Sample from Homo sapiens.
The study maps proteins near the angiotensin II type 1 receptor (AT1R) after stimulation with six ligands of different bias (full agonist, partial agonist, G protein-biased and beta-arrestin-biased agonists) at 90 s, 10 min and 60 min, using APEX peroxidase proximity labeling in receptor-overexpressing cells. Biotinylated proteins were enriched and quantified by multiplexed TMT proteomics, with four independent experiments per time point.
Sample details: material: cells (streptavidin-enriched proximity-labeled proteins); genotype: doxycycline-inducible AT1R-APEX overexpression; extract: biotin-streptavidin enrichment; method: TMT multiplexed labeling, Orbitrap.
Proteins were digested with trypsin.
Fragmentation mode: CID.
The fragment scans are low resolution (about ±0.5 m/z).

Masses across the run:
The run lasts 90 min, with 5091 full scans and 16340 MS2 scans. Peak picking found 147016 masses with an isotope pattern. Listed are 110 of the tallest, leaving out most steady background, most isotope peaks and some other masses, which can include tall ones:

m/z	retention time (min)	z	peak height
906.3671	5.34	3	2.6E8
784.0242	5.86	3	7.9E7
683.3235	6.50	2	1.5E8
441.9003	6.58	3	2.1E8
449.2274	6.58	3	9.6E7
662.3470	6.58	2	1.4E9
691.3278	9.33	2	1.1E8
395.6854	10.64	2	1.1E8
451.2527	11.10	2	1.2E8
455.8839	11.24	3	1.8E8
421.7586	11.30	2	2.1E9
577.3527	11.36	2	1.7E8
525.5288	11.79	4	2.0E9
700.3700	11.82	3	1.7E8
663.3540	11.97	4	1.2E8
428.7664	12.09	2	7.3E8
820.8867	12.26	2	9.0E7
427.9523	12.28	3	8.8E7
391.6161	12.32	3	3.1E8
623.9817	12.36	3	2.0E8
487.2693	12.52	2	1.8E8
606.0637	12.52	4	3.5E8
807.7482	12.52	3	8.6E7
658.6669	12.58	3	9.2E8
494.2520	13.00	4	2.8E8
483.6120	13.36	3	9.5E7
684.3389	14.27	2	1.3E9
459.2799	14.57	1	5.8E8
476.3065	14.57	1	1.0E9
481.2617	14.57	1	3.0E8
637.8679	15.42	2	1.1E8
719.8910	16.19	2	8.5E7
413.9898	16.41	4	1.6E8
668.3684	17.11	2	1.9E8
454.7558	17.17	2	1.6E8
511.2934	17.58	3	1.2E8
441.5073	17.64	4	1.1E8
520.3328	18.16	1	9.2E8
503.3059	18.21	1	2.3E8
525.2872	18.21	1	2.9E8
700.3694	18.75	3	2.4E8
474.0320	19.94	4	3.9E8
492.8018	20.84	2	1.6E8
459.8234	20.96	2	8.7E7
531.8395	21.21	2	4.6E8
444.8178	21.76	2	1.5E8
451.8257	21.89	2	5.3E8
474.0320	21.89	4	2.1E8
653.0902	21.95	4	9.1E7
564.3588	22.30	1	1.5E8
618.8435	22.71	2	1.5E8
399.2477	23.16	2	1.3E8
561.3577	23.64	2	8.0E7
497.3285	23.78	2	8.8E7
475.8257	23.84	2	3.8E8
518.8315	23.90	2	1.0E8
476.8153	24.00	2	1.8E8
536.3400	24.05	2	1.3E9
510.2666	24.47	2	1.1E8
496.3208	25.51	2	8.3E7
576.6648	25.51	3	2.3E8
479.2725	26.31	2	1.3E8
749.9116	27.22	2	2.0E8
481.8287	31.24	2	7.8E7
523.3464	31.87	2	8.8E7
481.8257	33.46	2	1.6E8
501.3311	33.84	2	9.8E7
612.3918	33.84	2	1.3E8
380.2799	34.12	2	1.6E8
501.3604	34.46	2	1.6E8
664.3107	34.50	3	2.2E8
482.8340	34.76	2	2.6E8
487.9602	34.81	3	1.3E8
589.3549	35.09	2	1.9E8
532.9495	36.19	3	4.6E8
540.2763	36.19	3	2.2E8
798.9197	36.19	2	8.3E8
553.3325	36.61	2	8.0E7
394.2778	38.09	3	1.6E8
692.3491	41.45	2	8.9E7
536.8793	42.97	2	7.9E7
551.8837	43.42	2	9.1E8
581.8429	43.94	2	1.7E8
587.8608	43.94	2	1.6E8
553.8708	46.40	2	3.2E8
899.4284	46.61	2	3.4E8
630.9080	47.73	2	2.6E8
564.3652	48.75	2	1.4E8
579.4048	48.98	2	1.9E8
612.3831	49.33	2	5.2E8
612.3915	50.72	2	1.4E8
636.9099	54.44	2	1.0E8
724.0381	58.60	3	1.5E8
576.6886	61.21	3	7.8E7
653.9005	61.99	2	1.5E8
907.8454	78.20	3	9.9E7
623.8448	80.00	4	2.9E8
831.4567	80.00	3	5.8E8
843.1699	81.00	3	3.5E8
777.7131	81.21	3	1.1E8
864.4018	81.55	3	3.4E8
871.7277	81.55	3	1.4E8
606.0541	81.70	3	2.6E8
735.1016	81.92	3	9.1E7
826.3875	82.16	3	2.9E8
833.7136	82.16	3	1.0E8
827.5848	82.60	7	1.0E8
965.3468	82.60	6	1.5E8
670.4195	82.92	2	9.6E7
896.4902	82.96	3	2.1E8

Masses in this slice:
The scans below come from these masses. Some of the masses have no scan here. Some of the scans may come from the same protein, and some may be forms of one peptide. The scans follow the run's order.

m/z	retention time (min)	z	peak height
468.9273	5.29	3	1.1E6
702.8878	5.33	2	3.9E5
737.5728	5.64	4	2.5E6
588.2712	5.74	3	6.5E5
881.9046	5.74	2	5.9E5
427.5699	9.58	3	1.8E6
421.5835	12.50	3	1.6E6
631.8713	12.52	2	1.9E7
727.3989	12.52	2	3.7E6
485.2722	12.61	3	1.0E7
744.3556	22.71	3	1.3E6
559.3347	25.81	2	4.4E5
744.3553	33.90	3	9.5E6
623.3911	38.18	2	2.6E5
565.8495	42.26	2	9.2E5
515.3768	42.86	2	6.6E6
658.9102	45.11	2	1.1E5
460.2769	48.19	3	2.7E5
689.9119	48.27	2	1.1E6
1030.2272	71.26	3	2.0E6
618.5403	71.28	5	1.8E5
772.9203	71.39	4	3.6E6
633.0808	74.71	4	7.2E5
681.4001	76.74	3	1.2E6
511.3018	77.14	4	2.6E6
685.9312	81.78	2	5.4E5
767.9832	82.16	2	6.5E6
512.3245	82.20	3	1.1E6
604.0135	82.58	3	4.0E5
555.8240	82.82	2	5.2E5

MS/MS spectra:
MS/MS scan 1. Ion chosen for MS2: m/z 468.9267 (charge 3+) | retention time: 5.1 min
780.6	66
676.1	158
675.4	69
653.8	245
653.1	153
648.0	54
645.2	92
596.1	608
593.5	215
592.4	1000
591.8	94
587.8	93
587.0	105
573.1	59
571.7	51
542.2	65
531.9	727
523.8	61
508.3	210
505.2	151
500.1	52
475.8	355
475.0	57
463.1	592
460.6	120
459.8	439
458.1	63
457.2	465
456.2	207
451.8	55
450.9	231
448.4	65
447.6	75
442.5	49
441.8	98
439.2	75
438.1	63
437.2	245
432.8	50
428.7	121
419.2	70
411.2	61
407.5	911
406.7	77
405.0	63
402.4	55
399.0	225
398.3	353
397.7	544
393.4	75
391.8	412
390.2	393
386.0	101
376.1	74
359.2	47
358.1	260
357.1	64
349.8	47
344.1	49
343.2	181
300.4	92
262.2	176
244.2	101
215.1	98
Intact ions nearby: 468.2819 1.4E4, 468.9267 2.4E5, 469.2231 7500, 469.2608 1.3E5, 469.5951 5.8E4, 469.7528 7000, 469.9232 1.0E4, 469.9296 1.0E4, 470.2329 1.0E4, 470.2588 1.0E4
Suggested sequence: VDQLK[TMT6plex]SDQSR (prob. 0.99)
Interpreted peaks:
mz,ion
262.2,y2
390.2,y3
505.2,y4
475.8,y6++
531.9,y7++
596.1,y8++
397.7,y8+++
653.8,y9++
215.1,b2
343.2,b3
456.2,b4
407.5,b5++
450.9,b6++
508.3,b7++
244.2,y2-H2O
587.0,y8-H2O++
441.8,b6-H2O++
463.1,precursor-H2O+++

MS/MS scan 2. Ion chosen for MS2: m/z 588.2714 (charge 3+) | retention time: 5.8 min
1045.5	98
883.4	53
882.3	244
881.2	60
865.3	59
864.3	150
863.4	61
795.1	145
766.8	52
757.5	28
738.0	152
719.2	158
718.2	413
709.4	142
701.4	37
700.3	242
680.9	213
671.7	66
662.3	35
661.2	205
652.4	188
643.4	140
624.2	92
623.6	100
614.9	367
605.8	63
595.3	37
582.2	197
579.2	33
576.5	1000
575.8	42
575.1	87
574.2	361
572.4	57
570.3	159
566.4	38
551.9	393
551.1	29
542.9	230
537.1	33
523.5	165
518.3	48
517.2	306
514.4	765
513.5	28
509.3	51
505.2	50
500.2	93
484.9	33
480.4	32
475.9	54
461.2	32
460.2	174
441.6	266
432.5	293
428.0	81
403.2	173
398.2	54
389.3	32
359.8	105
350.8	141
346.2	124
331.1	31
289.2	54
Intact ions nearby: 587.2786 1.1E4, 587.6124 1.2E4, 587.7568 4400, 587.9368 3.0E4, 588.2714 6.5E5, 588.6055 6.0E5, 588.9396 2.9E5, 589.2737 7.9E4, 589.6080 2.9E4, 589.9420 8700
Suggested sequence: [TMT6plex]-SYGSGGGSYGSGGGGGGGR (prob. 0.99)
Interpreted peaks:
mz,ion
346.2,y4
403.2,y5
460.2,y6
517.2,y7
574.2,y8
661.2,y9
331.1,y9++
718.2,y10
359.8,y10++
881.2,y11
570.3,y15++
537.1,b3
624.2,b4
882.3,b8
1045.5,b9
523.5,b9++
551.9,b10++
595.3,b11++
623.6,b12++
652.4,b13++
680.9,b14++
709.4,b15++
500.2,y7-NH3
350.8,y10-H2O++
514.4,b9-H2O++
542.9,b10-H2O++
614.9,b12-H2O++
643.4,b13-H2O++
509.3,a3
441.6,y11++ or b8++
700.3,b15-H2O++ or y10-H2O
738.0,b16++ or b6
795.1,b18++ or b7
864.3,b8-H2O or y11-NH3
582.2,precursor-H2O+++
461.2,y6 13C
518.3,y7 13C
575.1,y8 13C
662.3,y9 13C
719.2,y10 13C
883.4,b8 13C

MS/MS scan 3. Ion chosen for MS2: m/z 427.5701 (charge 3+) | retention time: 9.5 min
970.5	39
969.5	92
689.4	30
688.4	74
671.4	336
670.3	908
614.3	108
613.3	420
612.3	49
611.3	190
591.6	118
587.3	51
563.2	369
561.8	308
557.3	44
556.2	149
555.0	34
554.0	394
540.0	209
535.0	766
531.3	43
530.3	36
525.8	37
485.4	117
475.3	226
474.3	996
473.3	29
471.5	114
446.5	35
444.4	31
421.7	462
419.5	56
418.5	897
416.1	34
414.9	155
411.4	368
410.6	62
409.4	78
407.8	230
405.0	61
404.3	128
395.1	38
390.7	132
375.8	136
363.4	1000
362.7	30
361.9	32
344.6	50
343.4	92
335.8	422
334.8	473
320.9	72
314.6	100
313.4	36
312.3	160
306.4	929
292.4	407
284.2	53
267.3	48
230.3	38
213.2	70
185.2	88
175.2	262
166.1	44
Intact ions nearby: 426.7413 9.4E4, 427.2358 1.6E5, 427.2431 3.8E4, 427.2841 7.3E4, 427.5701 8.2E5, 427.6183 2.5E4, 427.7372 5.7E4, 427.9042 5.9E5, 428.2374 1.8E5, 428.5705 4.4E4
Suggested sequence: [TMT6plex]-IMHGGMIHR (prob. 0.99)
Interpreted peaks:
mz,ion
175.2,y1
312.3,y2
213.2,y3++
556.2,y4
613.3,y5
670.3,y6
404.3,y7++
343.4,b1
474.3,b2
611.3,b3
306.4,b3++
334.8,b4++
363.4,b5++
969.5,b7
485.4,b7++
554.0,b8++
421.7,precursor-H2O+++
475.3,b2 13C
557.3,y4 13C
612.3,b3 13C
614.3,y5 13C
671.4,y6 13C
970.5,b7 13C

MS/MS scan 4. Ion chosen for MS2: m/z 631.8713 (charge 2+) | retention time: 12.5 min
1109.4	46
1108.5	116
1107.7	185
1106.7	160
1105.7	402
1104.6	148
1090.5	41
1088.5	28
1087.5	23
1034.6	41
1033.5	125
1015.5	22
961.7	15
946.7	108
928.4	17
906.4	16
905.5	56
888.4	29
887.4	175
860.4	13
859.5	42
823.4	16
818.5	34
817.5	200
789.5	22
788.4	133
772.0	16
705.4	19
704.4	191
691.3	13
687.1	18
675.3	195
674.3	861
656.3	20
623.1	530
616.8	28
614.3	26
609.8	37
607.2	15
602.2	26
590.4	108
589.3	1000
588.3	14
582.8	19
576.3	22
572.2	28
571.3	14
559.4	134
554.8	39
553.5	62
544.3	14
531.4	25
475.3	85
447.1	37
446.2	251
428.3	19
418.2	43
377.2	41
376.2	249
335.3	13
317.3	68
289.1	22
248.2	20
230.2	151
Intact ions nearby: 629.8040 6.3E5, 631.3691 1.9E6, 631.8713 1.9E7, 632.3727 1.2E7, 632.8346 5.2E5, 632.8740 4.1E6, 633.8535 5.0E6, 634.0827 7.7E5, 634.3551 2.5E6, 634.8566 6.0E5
Suggested sequence: [TMT6plex]-SEIDNVK[TMT6plex] (prob. 0.99)
Interpreted peaks:
mz,ion
376.2,y1
475.3,y2
589.3,y3
704.4,y4
817.5,y5
317.3,b1
446.2,b2
559.4,b3
674.3,b4
788.4,b5
887.4,b6
656.3,b4-H2O
289.1,a1
418.2,a2
531.4,a3
859.5,a6
623.1,precursor-H2O++
377.2,y1 13C
447.1,b2 13C
590.4,y3 13C
675.3,b4 13C
705.4,y4 13C
789.5,b5 13C
818.5,y5 13C
888.4,b6 13C

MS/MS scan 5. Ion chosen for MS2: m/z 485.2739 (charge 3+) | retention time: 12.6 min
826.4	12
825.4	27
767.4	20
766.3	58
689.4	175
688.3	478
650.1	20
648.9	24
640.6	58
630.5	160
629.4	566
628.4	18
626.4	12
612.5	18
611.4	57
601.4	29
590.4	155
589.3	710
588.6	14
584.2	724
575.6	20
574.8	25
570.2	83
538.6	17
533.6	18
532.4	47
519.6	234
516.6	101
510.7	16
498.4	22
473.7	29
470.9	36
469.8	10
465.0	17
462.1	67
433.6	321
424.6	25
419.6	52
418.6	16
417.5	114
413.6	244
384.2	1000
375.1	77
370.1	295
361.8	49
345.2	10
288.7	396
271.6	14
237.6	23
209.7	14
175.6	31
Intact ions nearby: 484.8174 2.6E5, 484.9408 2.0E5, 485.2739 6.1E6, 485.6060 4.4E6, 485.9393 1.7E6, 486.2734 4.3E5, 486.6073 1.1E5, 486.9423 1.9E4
Suggested sequence: [TMT6plex]-QGTLHVGDEIR (prob. 0.90)
Interpreted peaks:
mz,ion
417.5,y3
532.4,y4
589.3,y5
688.3,y6
825.4,y7
413.6,y7++
629.4,b4
766.3,b5
384.2,b5++
433.6,b6++
462.1,b7++
519.6,b8++
584.2,b9++
640.6,b10++
498.4,b3-H2O
611.4,b4-H2O
418.6,y3 13C
533.6,y4 13C
590.4,y5 13C
612.5,b4-H2O 13C
630.5,b4 13C
689.4,y6 13C
767.4,b5 13C
826.4,y7 13C

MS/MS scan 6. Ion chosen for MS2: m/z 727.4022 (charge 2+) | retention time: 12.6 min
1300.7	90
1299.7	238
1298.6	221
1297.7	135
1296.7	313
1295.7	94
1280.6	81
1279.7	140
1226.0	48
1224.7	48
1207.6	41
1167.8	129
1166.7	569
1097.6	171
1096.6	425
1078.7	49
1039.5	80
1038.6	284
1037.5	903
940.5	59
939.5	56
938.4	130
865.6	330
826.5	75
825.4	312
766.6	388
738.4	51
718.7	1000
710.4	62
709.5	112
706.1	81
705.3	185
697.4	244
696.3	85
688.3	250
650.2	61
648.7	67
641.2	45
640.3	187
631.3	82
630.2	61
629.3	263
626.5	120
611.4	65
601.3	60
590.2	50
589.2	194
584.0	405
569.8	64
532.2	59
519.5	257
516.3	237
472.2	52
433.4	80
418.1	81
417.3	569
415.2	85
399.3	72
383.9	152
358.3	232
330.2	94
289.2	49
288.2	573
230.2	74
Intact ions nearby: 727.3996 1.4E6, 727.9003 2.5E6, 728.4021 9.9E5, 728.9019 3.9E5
The same neutral mass as scan 5, at another charge and at about the same time. The peaks in common include that scan's b8++, b9++, b10++, y3, y4, y5, y6 and y7.
Suggested sequence: [TMT6plex]-QGTLHVGDEIR (prob. 0.99)
Interpreted peaks:
mz,ion
288.2,y2
417.3,y3
532.2,y4
589.2,y5
688.3,y6
825.4,y7
938.4,y8
1039.5,y9
1096.6,y10
358.3,b1
415.2,b2
516.3,b3
629.3,b4
766.6,b5
383.9,b5++
865.6,b6
433.4,b6++
1037.5,b8
519.5,b8++
1166.7,b9
584.0,b9++
1279.7,b10
640.3,b10++
399.3,y3-H2O
1078.7,y10-H2O
611.4,b4-H2O
330.2,a1
601.3,a4
738.4,a5
718.7,precursor-H2O++
418.1,y3 13C
590.2,y5 13C
630.2,b4 13C
826.5,y7 13C
939.5,y8 13C
1038.6,b8 13C
1097.6,y10 13C
1167.8,b9 13C
1280.6,b10 13C

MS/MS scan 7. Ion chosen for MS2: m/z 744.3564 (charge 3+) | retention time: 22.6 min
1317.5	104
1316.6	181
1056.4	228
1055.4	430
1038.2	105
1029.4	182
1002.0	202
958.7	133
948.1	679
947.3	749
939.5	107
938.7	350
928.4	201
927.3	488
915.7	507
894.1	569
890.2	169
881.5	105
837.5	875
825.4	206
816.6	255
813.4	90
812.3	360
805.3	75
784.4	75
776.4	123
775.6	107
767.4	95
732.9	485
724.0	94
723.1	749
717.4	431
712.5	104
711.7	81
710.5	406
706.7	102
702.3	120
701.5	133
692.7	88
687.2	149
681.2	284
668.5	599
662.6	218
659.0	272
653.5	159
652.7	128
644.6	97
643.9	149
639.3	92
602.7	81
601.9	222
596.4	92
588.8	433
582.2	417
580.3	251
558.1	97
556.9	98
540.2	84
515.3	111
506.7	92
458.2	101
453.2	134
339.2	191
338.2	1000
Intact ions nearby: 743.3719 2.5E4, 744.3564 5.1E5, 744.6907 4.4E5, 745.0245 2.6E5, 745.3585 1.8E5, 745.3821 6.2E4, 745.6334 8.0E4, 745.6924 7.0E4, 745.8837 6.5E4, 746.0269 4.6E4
Suggested sequence: LDSELK[TMT6plex]NM[Oxidation]QDMVEDYR (prob. 0.99)
Interpreted peaks:
mz,ion
338.2,y2
453.2,y3
582.2,y4
681.2,y5
812.3,y6
927.3,y7
1055.4,y8
601.9,y9++
1316.6,y10
659.0,y10++
837.5,y11++
894.1,y12++
596.4,y12+++
958.7,y13++
1002.0,y14++
668.5,y14+++
915.7,b6
458.2,b6++
515.3,b7++
588.8,b8++
652.7,b9++
710.5,b10++
825.4,b12++
890.2,b13++
947.3,b14++
540.2,b5-H2O
643.9,b9-H2O++
701.5,b10-H2O++
816.6,b12-H2O++
1029.4,b7 or b15++
813.4,y6 13C
928.4,y7 13C
1056.4,y8 13C
1317.5,y10 13C

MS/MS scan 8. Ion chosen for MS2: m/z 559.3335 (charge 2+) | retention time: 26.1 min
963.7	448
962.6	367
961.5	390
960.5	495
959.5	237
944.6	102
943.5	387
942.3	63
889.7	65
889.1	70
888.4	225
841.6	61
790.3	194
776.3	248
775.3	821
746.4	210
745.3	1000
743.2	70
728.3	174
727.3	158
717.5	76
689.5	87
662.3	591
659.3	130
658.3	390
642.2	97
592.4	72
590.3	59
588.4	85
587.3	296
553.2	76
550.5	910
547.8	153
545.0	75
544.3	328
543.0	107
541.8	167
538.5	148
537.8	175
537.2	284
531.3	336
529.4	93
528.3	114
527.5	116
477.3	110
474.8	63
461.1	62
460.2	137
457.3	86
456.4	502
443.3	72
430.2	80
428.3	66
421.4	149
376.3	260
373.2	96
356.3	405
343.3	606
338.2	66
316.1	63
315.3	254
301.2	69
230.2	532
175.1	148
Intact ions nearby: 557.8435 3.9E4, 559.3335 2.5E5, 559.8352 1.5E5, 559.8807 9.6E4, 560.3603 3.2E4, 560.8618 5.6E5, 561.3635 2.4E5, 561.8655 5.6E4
Suggested sequence: [TMT6plex]-LLMASPTR (prob. 0.99)
Interpreted peaks:
mz,ion
175.1,y1
373.2,y3
460.2,y4
531.3,y5
662.3,y6
775.3,y7
343.3,b1
456.4,b2
587.3,b3
658.3,b4
745.3,b5
943.5,b7
443.3,y4-NH3
727.3,b5-H2O
315.3,a1
428.3,a2
717.5,a5
550.5,precursor-H2O++
457.3,b2 13C
588.4,b3 13C
659.3,b4 13C
746.4,b5 13C
776.3,y7 13C
944.6,b7 13C

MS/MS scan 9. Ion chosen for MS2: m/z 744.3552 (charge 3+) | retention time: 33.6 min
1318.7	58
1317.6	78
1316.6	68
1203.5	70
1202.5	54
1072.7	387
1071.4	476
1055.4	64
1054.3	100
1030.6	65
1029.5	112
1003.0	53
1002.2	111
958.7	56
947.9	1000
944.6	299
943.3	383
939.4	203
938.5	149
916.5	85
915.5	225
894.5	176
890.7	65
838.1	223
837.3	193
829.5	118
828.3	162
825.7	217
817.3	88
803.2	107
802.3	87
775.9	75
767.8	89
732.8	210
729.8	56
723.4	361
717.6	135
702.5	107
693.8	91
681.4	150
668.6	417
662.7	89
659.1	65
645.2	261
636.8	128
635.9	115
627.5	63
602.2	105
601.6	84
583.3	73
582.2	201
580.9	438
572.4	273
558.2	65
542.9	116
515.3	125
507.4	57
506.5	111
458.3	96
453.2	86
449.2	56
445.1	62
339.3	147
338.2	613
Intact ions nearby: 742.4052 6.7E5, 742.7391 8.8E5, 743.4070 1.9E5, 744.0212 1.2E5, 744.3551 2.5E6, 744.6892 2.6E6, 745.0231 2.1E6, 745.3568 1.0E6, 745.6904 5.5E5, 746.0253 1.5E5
Same precursor as scan 7, but 11 min later. A modification may sit on another residue here, which would move the fragments between the two sites. The peaks in common include scan 7's y4, y5, y9++, y10, y11++, y13++, y14++ and y14+++.
Suggested sequence: LDSELK[TMT6plex]NMQDM[Oxidation]VEDYR (prob. 0.99)
Interpreted peaks:
mz,ion
338.2,y2
453.2,y3
582.2,y4
681.4,y5
828.3,y6
943.3,y7
1071.4,y8
1202.5,y9
601.6,y9++
1316.6,y10
837.3,y11++
958.7,y13++
1002.2,y14++
668.6,y14+++
445.1,b4
558.2,b5
915.5,b6
458.3,b6++
515.3,b7++
580.9,b8++
645.2,b9++
702.5,b10++
775.9,b11++
825.7,b12++
947.9,b14++
635.9,b9-H2O++
938.5,b14-H2O++
693.8,b10-NH3++ or b10-H2O++
1029.5,b7 or b15++
583.3,y4 13C
916.5,b6 13C

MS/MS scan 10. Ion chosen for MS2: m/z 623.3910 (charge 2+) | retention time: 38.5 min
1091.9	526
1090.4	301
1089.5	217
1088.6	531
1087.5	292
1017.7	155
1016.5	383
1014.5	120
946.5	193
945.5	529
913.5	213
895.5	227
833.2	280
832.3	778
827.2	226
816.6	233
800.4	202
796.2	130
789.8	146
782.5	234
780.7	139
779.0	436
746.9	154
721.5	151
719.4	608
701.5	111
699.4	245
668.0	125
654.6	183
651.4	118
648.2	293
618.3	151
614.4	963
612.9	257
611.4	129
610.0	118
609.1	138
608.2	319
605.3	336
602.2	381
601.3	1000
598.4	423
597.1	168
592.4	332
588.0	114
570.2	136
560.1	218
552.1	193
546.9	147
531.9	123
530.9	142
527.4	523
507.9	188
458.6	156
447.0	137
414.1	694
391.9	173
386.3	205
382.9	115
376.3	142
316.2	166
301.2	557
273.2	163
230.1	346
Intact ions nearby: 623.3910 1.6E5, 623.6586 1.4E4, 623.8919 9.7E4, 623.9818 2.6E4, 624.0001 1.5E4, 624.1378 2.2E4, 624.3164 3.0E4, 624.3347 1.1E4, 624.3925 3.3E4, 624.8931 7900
Suggested sequence: [TMT6plex]-AILATTLTGR (prob. 0.99)
Interpreted peaks:
mz,ion
648.2,y6
719.4,y7
832.3,y8
945.5,y9
301.2,b1
414.1,b2
527.4,b3
598.4,b4
699.4,b5
800.4,b6
913.5,b7
1014.5,b8
782.5,b6-H2O
895.5,b7-H2O
273.2,a1
386.3,a2
614.4,precursor-H2O++
833.2,y8 13C
946.5,y9 13C

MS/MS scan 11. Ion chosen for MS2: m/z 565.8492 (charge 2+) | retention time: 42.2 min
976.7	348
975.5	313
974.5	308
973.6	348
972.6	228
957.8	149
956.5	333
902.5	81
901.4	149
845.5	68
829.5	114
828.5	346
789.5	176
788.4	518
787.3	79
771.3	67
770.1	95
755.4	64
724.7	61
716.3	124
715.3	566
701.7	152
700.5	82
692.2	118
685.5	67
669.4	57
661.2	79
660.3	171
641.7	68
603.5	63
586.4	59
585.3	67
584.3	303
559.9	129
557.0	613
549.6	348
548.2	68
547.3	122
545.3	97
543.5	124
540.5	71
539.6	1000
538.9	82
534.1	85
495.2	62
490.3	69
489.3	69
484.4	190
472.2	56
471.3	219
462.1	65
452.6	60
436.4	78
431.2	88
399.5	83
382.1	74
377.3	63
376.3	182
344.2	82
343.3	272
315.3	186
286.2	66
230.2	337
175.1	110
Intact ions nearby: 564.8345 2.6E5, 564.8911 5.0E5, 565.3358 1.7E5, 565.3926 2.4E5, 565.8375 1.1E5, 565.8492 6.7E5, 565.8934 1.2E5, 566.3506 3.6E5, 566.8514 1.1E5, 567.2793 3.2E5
Suggested sequence: [TMT6plex]-LQIMLQR (prob. 0.98)
Interpreted peaks:
mz,ion
175.1,y1
547.3,y4
660.3,y5
788.4,y6
343.3,b1
471.3,b2
584.3,b3
715.3,b4
828.5,b5
956.5,b6
315.3,a1
557.0,precursor-H2O++
472.2,b2 13C
585.3,b3 13C
661.2,y5 13C
716.3,b4 13C
789.5,y6 13C
829.5,b5 13C

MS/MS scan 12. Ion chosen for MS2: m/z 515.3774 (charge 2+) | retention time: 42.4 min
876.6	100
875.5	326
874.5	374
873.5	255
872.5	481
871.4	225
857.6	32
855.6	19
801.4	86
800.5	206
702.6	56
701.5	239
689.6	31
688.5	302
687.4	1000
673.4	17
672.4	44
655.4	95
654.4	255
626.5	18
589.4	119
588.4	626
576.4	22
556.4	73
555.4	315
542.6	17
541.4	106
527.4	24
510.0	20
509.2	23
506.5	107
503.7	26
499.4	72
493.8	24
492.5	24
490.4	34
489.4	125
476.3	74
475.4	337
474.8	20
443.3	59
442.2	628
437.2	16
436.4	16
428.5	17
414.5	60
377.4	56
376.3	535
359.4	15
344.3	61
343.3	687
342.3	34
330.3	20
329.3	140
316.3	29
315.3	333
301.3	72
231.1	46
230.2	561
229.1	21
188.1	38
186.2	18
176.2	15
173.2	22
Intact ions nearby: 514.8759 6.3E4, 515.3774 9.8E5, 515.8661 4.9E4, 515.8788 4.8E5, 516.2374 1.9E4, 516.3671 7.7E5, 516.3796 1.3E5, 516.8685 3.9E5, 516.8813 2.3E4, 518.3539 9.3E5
Suggested sequence: unassigned

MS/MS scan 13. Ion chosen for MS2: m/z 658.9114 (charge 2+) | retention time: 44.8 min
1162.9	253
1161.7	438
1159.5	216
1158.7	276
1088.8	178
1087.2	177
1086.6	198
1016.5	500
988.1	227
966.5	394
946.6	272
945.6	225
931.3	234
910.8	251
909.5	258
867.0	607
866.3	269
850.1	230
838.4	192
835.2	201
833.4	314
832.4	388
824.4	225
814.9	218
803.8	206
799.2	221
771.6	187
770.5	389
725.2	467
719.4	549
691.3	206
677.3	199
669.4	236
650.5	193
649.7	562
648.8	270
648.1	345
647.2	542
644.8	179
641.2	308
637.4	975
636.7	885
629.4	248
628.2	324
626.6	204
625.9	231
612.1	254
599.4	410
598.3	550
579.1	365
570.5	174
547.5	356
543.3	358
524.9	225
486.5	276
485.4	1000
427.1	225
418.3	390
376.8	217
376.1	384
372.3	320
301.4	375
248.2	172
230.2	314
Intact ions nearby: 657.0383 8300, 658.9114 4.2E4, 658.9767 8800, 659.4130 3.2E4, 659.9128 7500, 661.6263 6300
Relative to scan 10, this peptide measures about 71.04 Da heavier. Recurring here: scan 10's b1, y7, y8 and y9. Moved by the same mass: that scan's b2 to 485.4 (b3 here), b3 to 598.3 (b4 here), b4 to 669.4 (b5 here), b5 to 770.5 (b6 here).
Suggested sequence: [TMT6plex]-AAILATTLTGR (prob. 0.99)
Interpreted peaks:
mz,ion
547.5,y5
719.4,y7
832.4,y8
945.6,y9
1016.5,y10
301.4,b1
372.3,b2
485.4,b3
598.3,b4
669.4,b5
770.5,b6
570.5,a4
649.7,precursor-H2O++
486.5,b3 13C
771.6,b6 13C

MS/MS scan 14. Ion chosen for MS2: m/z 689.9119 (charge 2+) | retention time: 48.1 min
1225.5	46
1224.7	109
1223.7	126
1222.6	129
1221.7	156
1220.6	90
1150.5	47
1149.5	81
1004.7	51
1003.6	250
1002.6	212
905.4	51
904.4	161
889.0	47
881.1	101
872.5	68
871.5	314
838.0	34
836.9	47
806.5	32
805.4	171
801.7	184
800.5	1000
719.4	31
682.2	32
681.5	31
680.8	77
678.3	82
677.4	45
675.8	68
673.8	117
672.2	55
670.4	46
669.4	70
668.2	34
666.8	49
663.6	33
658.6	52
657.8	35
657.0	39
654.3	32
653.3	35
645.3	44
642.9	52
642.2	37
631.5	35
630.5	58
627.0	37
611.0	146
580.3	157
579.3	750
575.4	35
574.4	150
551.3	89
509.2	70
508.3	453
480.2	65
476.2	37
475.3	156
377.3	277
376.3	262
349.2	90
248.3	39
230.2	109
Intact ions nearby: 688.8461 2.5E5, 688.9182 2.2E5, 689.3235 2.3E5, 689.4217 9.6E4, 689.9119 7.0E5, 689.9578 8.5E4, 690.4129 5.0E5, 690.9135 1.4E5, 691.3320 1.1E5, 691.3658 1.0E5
Suggested sequence: [TMT6plex]-FMAPEVVK[TMT6plex] (prob. 0.99)
Interpreted peaks:
mz,ion
376.3,y1
475.3,y2
574.4,y3
800.5,y5
871.5,y6
1002.6,y7
377.3,b1
508.3,b2
579.3,b3
805.4,b5
904.4,b6
1003.6,b7
349.2,a1
480.2,a2
551.3,a3
476.2,y2 13C
509.2,b2 13C
575.4,y3 13C
580.3,b3 13C
801.7,y5 13C
806.5,b5 13C
872.5,y6 13C
905.4,b6 13C
1004.7,b7 13C

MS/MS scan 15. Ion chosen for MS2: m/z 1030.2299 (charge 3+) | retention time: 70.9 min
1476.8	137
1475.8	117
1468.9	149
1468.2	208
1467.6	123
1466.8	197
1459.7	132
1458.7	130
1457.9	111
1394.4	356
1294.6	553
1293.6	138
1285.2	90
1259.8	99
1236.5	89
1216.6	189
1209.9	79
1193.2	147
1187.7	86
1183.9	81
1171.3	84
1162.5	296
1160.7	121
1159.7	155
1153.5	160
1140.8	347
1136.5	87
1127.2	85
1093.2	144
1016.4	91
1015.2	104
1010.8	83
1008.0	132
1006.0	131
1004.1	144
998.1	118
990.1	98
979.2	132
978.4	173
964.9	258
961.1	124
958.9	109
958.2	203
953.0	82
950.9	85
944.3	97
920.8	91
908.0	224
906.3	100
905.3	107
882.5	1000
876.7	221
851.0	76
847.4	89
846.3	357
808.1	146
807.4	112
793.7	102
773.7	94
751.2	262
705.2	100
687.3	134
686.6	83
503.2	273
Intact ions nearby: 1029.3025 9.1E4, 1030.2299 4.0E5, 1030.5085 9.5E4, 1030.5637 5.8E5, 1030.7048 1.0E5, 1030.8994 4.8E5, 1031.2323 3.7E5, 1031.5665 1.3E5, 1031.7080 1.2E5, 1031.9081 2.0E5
Suggested sequence: SEIDNVK[TMT6plex]K[TMT6plex]QISNLQQSISDAEQR (prob. 0.99)
Interpreted peaks:
mz,ion
503.2,y4
705.2,y6
905.3,y8
1475.8,y13
1216.6,y17++
882.5,y19+++
920.8,y20+++
751.2,b9++
851.0,b11++
908.0,b12++
964.9,b13++
1136.5,b16++
1236.5,b18++
1293.6,b19++
1457.9,b22++
687.3,y6-H2O or b8++

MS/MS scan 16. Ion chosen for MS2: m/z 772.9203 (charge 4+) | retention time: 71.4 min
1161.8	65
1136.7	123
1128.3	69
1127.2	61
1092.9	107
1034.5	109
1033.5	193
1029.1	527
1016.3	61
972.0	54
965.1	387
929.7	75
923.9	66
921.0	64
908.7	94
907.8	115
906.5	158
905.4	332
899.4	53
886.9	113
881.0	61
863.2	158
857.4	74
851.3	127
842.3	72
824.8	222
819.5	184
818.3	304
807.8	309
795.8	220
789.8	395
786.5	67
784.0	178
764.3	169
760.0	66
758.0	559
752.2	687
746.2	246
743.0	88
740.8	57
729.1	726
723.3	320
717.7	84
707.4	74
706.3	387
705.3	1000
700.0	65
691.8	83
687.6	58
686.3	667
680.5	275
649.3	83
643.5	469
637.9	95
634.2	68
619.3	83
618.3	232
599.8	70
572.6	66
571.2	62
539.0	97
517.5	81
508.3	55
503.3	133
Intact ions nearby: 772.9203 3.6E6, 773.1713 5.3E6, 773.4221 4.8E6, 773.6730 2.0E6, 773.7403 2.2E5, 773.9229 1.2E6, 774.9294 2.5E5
Same neutral mass as scan 15, at another charge. Recurring here: scan 15's b11++, y4, y6 and y8.
Suggested sequence: SEIDNVK[TMT6plex]K[TMT6plex]QISNLQQSISDAEQR (prob. 0.99)
Interpreted peaks:
mz,ion
503.3,y4
618.3,y5
705.3,y6
818.3,y7
905.4,y8
1033.5,y9
637.9,y11++
807.8,b10++
851.3,b11++
643.5,b13+++
1029.1,b14++
1092.9,b15++
729.1,b15+++
758.0,b16+++
795.8,b17+++
824.8,b18+++
1127.2,b16-H2O++
619.3,y5 13C
706.3,y6 13C
819.5,y7 13C
906.5,y8 13C
1034.5,y9 13C

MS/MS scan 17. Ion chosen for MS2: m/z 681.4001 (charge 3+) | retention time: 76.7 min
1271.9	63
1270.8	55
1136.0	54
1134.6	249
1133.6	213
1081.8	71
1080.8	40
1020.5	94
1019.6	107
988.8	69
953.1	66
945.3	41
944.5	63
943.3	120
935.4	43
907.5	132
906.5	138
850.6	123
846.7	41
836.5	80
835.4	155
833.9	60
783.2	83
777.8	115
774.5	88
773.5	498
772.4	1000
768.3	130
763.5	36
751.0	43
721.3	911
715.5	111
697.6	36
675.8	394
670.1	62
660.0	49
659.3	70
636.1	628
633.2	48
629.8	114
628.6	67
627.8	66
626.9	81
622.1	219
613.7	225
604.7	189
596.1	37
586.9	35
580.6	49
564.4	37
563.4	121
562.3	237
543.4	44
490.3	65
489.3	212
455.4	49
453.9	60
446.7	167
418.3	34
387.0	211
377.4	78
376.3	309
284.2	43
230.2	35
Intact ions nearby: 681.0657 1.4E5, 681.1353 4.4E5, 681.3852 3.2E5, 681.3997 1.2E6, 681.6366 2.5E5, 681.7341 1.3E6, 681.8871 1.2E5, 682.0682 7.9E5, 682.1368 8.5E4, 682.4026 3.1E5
Suggested sequence: [TMT6plex]-ITVYEALNHPWLK[TMT6plex] (prob. 0.99)
Interpreted peaks:
mz,ion
376.3,y1
489.3,y2
772.4,y4
387.0,y4++
455.4,y5++
604.7,y8++
850.6,y12++
543.4,b3
835.4,b5
906.5,b6
453.9,b6++
1019.6,b7
1133.6,b8
636.1,b9++
777.8,b11++
833.9,b12++
660.0,y9-H2O++
626.9,b9-H2O++
377.4,y1 13C
490.3,y2 13C
773.5,y4 13C
836.5,b5 13C

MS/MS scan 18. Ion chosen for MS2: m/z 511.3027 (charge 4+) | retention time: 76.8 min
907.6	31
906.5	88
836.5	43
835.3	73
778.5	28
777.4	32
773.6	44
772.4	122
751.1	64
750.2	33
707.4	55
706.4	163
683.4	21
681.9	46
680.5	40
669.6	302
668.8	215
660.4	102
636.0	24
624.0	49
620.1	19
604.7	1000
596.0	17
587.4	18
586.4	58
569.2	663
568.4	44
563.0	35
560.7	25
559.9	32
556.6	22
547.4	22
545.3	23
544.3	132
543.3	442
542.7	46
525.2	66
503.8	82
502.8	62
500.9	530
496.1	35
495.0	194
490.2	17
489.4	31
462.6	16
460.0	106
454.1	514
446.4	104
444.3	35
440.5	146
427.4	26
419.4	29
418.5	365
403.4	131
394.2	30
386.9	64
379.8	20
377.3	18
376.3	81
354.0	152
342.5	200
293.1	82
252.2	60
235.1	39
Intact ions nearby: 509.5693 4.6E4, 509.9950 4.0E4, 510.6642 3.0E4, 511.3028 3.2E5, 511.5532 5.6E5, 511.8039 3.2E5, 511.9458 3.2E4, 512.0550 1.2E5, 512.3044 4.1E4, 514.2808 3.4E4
Same neutral mass as scan 17, in a different charge state and at about the same time. Shared peaks include that scan's b6, b6++, b9++, b11++, y1, y2, y4 and y8++.
Suggested sequence: [TMT6plex]-ITVYEALNHPWLK[TMT6plex] (prob. 0.98)
Interpreted peaks:
mz,ion
376.3,y1
489.4,y2
772.4,y4
569.2,y7++
604.7,y8++
403.4,y8+++
668.8,y9++
500.9,y10+++
444.3,b2
543.3,b3
706.4,b4
418.5,b5++
906.5,b6
454.1,b6++
636.0,b9++
777.4,b11++
446.4,y9+++ or y5-H2O++
377.3,y1 13C
544.3,b3 13C
707.4,b4 13C
773.6,y4 13C
907.6,b6 13C

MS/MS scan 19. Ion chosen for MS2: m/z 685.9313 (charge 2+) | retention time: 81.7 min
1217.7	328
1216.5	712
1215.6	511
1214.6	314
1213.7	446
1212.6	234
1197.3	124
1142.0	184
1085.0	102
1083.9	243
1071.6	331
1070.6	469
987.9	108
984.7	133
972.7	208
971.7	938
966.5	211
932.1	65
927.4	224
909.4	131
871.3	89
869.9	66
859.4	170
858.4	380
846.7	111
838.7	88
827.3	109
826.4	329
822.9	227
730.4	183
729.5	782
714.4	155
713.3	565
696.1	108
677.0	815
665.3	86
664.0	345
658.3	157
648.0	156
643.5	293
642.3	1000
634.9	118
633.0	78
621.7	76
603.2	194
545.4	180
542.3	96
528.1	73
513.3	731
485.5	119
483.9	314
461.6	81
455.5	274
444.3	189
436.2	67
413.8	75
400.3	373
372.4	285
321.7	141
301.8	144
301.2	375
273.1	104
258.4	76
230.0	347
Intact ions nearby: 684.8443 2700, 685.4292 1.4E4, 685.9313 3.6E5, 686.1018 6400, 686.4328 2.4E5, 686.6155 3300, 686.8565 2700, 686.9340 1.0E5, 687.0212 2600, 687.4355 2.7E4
Suggested sequence: [TMT6plex]-AVLEALTGVLR (prob. 0.99)
Interpreted peaks:
mz,ion
444.3,y4
545.4,y5
658.3,y6
729.5,y7
858.4,y8
971.7,y9
1070.6,y10
301.2,b1
400.3,b2
513.3,b3
642.3,b4
713.3,b5
826.4,b6
927.4,b7
984.7,b8
528.1,y5-NH3
909.4,b7-H2O
966.5,b8-H2O
273.1,a1
372.4,a2
485.5,a3
677.0,precursor-H2O++
643.5,b4 13C
714.4,b5 13C
730.4,y7 13C
827.3,b6 13C
859.4,y8 13C
972.7,y9 13C
1071.6,y10 13C

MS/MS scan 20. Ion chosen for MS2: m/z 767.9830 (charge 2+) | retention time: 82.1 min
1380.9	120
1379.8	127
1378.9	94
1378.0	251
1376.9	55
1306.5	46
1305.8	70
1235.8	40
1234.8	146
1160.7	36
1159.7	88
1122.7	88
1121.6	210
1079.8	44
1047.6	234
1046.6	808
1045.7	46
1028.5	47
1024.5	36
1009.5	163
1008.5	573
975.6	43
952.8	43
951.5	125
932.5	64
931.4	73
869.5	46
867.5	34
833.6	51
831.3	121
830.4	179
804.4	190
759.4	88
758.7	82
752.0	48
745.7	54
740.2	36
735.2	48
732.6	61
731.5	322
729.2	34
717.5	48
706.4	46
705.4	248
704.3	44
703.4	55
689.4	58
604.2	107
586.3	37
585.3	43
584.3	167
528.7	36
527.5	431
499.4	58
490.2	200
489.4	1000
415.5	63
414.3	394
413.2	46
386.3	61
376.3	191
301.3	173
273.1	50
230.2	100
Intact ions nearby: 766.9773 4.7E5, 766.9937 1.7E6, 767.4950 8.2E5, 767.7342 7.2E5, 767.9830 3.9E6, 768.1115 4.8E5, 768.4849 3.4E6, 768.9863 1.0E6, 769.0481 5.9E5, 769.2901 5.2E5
Suggested sequence: [TMT6plex]-ALLGFVTDLK[TMT6plex] (prob. 0.99)
Interpreted peaks:
mz,ion
376.3,y1
489.4,y2
604.2,y3
705.4,y4
804.4,y5
951.5,y6
1008.5,y7
1121.6,y8
1234.8,y9
301.3,b1
414.3,b2
527.5,b3
584.3,b4
731.5,b5
830.4,b6
931.4,b7
1046.6,b8
1159.7,b9
1028.5,b8-H2O
273.1,a1
386.3,a2
499.4,a3
703.4,a5
758.7,precursor-H2O++
490.2,y2 13C
528.7,b3 13C
585.3,b4 13C
706.4,y4 13C
732.6,b5 13C
831.3,b6 13C
1009.5,y7 13C
1047.6,b8 13C
1122.7,y8 13C
1160.7,b9 13C
1235.8,y9 13C

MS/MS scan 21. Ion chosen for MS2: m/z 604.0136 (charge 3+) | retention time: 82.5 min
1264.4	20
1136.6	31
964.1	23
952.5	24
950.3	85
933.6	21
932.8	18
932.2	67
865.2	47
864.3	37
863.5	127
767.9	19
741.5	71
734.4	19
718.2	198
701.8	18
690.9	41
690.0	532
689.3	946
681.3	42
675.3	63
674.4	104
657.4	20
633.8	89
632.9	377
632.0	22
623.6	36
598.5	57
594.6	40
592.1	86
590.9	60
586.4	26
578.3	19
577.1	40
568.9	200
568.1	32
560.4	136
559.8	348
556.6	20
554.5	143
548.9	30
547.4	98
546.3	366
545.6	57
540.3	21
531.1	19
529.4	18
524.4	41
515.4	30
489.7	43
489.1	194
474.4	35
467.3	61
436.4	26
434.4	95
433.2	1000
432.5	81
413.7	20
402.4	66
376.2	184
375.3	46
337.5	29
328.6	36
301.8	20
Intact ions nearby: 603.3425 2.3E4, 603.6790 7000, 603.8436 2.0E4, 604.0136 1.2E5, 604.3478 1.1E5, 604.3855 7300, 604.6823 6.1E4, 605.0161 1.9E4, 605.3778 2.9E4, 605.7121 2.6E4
Suggested sequence: [TMT6plex]-FFPLESWQIGK[TMT6plex] (prob. 0.99)
Interpreted peaks:
mz,ion
376.2,y1
433.2,y2
546.3,y3
674.4,y4
474.4,y6++
524.4,b2
734.4,b4
863.5,b5
432.5,b5++
950.3,b6
1136.6,b7
568.9,b7++
632.9,b8++
689.3,b9++
718.2,b10++
657.4,y4-NH3
559.8,b7-H2O++
434.4,y2 13C
547.4,y3 13C

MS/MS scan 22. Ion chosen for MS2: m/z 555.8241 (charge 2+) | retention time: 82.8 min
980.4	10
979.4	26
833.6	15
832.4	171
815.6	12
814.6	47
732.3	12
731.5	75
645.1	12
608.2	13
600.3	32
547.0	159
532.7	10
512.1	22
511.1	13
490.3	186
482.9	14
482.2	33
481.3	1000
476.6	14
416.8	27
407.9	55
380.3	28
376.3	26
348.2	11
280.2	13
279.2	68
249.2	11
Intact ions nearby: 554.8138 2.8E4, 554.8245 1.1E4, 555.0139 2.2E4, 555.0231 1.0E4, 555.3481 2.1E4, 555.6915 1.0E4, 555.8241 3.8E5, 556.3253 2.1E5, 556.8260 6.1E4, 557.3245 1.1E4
Suggested sequence: [TMT6plex]-IGTVMTFL (prob. 0.85)
Interpreted peaks:
mz,ion
279.2,y2
380.3,y3
600.3,b4
731.5,b5
832.4,b6
979.4,b7
814.6,b6-H2O
547.0,precursor-H2O++
732.3,b5 13C
815.6,b6-H2O 13C
833.6,b6 13C
980.4,b7 13C

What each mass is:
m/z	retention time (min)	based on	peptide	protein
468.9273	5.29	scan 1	VDQLK[TMT6plex]SDQSR	KRT1 (or a close relative), a contaminant
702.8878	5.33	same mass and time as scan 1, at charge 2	VDQLK[TMT6plex]SDQSR	KRT1 (or a close relative), a contaminant
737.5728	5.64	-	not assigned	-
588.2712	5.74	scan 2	[TMT6plex]-SYGSGGGSYGSGGGGGGGR	KRT1 (or a close relative), a contaminant
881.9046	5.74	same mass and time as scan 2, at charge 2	[TMT6plex]-SYGSGGGSYGSGGGGGGGR	KRT1 (or a close relative), a contaminant
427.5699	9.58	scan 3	[TMT6plex]-IMHGGMIHR	CASK
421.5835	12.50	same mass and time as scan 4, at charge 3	[TMT6plex]-SEIDNVK[TMT6plex]	KRT1 (or a close relative), a contaminant
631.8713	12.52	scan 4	[TMT6plex]-SEIDNVK[TMT6plex]	KRT1 (or a close relative), a contaminant
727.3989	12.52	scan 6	[TMT6plex]-QGTLHVGDEIR	CASK
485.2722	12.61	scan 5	[TMT6plex]-QGTLHVGDEIR	CASK
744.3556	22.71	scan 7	LDSELK[TMT6plex]NM[Oxidation]QDMVEDYR	KRT1 (or a close relative), a contaminant
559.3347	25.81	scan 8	[TMT6plex]-LLMASPTR	IPO4
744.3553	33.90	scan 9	LDSELK[TMT6plex]NMQDM[Oxidation]VEDYR	KRT1 (or a close relative), a contaminant
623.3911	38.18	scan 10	[TMT6plex]-AILATTLTGR	CEP89
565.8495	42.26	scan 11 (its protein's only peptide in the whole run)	[TMT6plex]-LQIMLQR	PACS1 (or a close relative) (rests on one peptide)
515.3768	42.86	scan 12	not assigned	-
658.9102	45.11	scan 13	[TMT6plex]-AAILATTLTGR	CEP89
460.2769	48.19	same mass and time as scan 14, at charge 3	[TMT6plex]-FMAPEVVK[TMT6plex]	CASK
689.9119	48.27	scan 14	[TMT6plex]-FMAPEVVK[TMT6plex]	CASK
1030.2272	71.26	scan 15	SEIDNVK[TMT6plex]K[TMT6plex]QISNLQQSISDAEQR	KRT1 (or a close relative), a contaminant
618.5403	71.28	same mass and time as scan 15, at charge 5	SEIDNVK[TMT6plex]K[TMT6plex]QISNLQQSISDAEQR	KRT1 (or a close relative), a contaminant
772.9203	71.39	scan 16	SEIDNVK[TMT6plex]K[TMT6plex]QISNLQQSISDAEQR	KRT1 (or a close relative), a contaminant
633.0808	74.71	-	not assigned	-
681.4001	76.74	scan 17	[TMT6plex]-ITVYEALNHPWLK[TMT6plex]	CASK
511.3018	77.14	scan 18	[TMT6plex]-ITVYEALNHPWLK[TMT6plex]	CASK
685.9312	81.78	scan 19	[TMT6plex]-AVLEALTGVLR	IPO4
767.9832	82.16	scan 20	[TMT6plex]-ALLGFVTDLK[TMT6plex]	ATP2B4
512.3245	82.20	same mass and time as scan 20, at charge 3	[TMT6plex]-ALLGFVTDLK[TMT6plex]	ATP2B4
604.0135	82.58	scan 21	[TMT6plex]-FFPLESWQIGK[TMT6plex]	DDT
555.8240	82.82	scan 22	[TMT6plex]-IGTVMTFL	DDT

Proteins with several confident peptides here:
- Scans 1, 2, 4, 7, 9, 15 and 16: 5 peptides of Keratin, type II cytoskeletal 1 (KRT1, P04264), a common contaminant. These scans cover residues 242-267, 410-432 and 531-549 of its 644 residues.
- Scans 3, 5, 6, 14, 17 and 18: 4 peptides of Peripheral plasma membrane protein CASK (CASK, O14936). These scans cover residues 185-192, 265-277 and 518-537 of its 926 residues.
- Scans 8 and 19: 2 peptides of Importin-4 (IPO4, Q8TEX9). These scans cover residues 770-780 and 968-975 of its 1081 residues.
- Scans 10 and 13: 2 peptides of Centrosomal protein of 89 kDa (CEP89, Q96ST8). These scans cover residues 54-64 of its 783 residues.
- Scans 21 and 22: 2 peptides of D-dopachrome decarboxylase (DDT, P30046). These scans cover residues 100-118 of its 118 residues.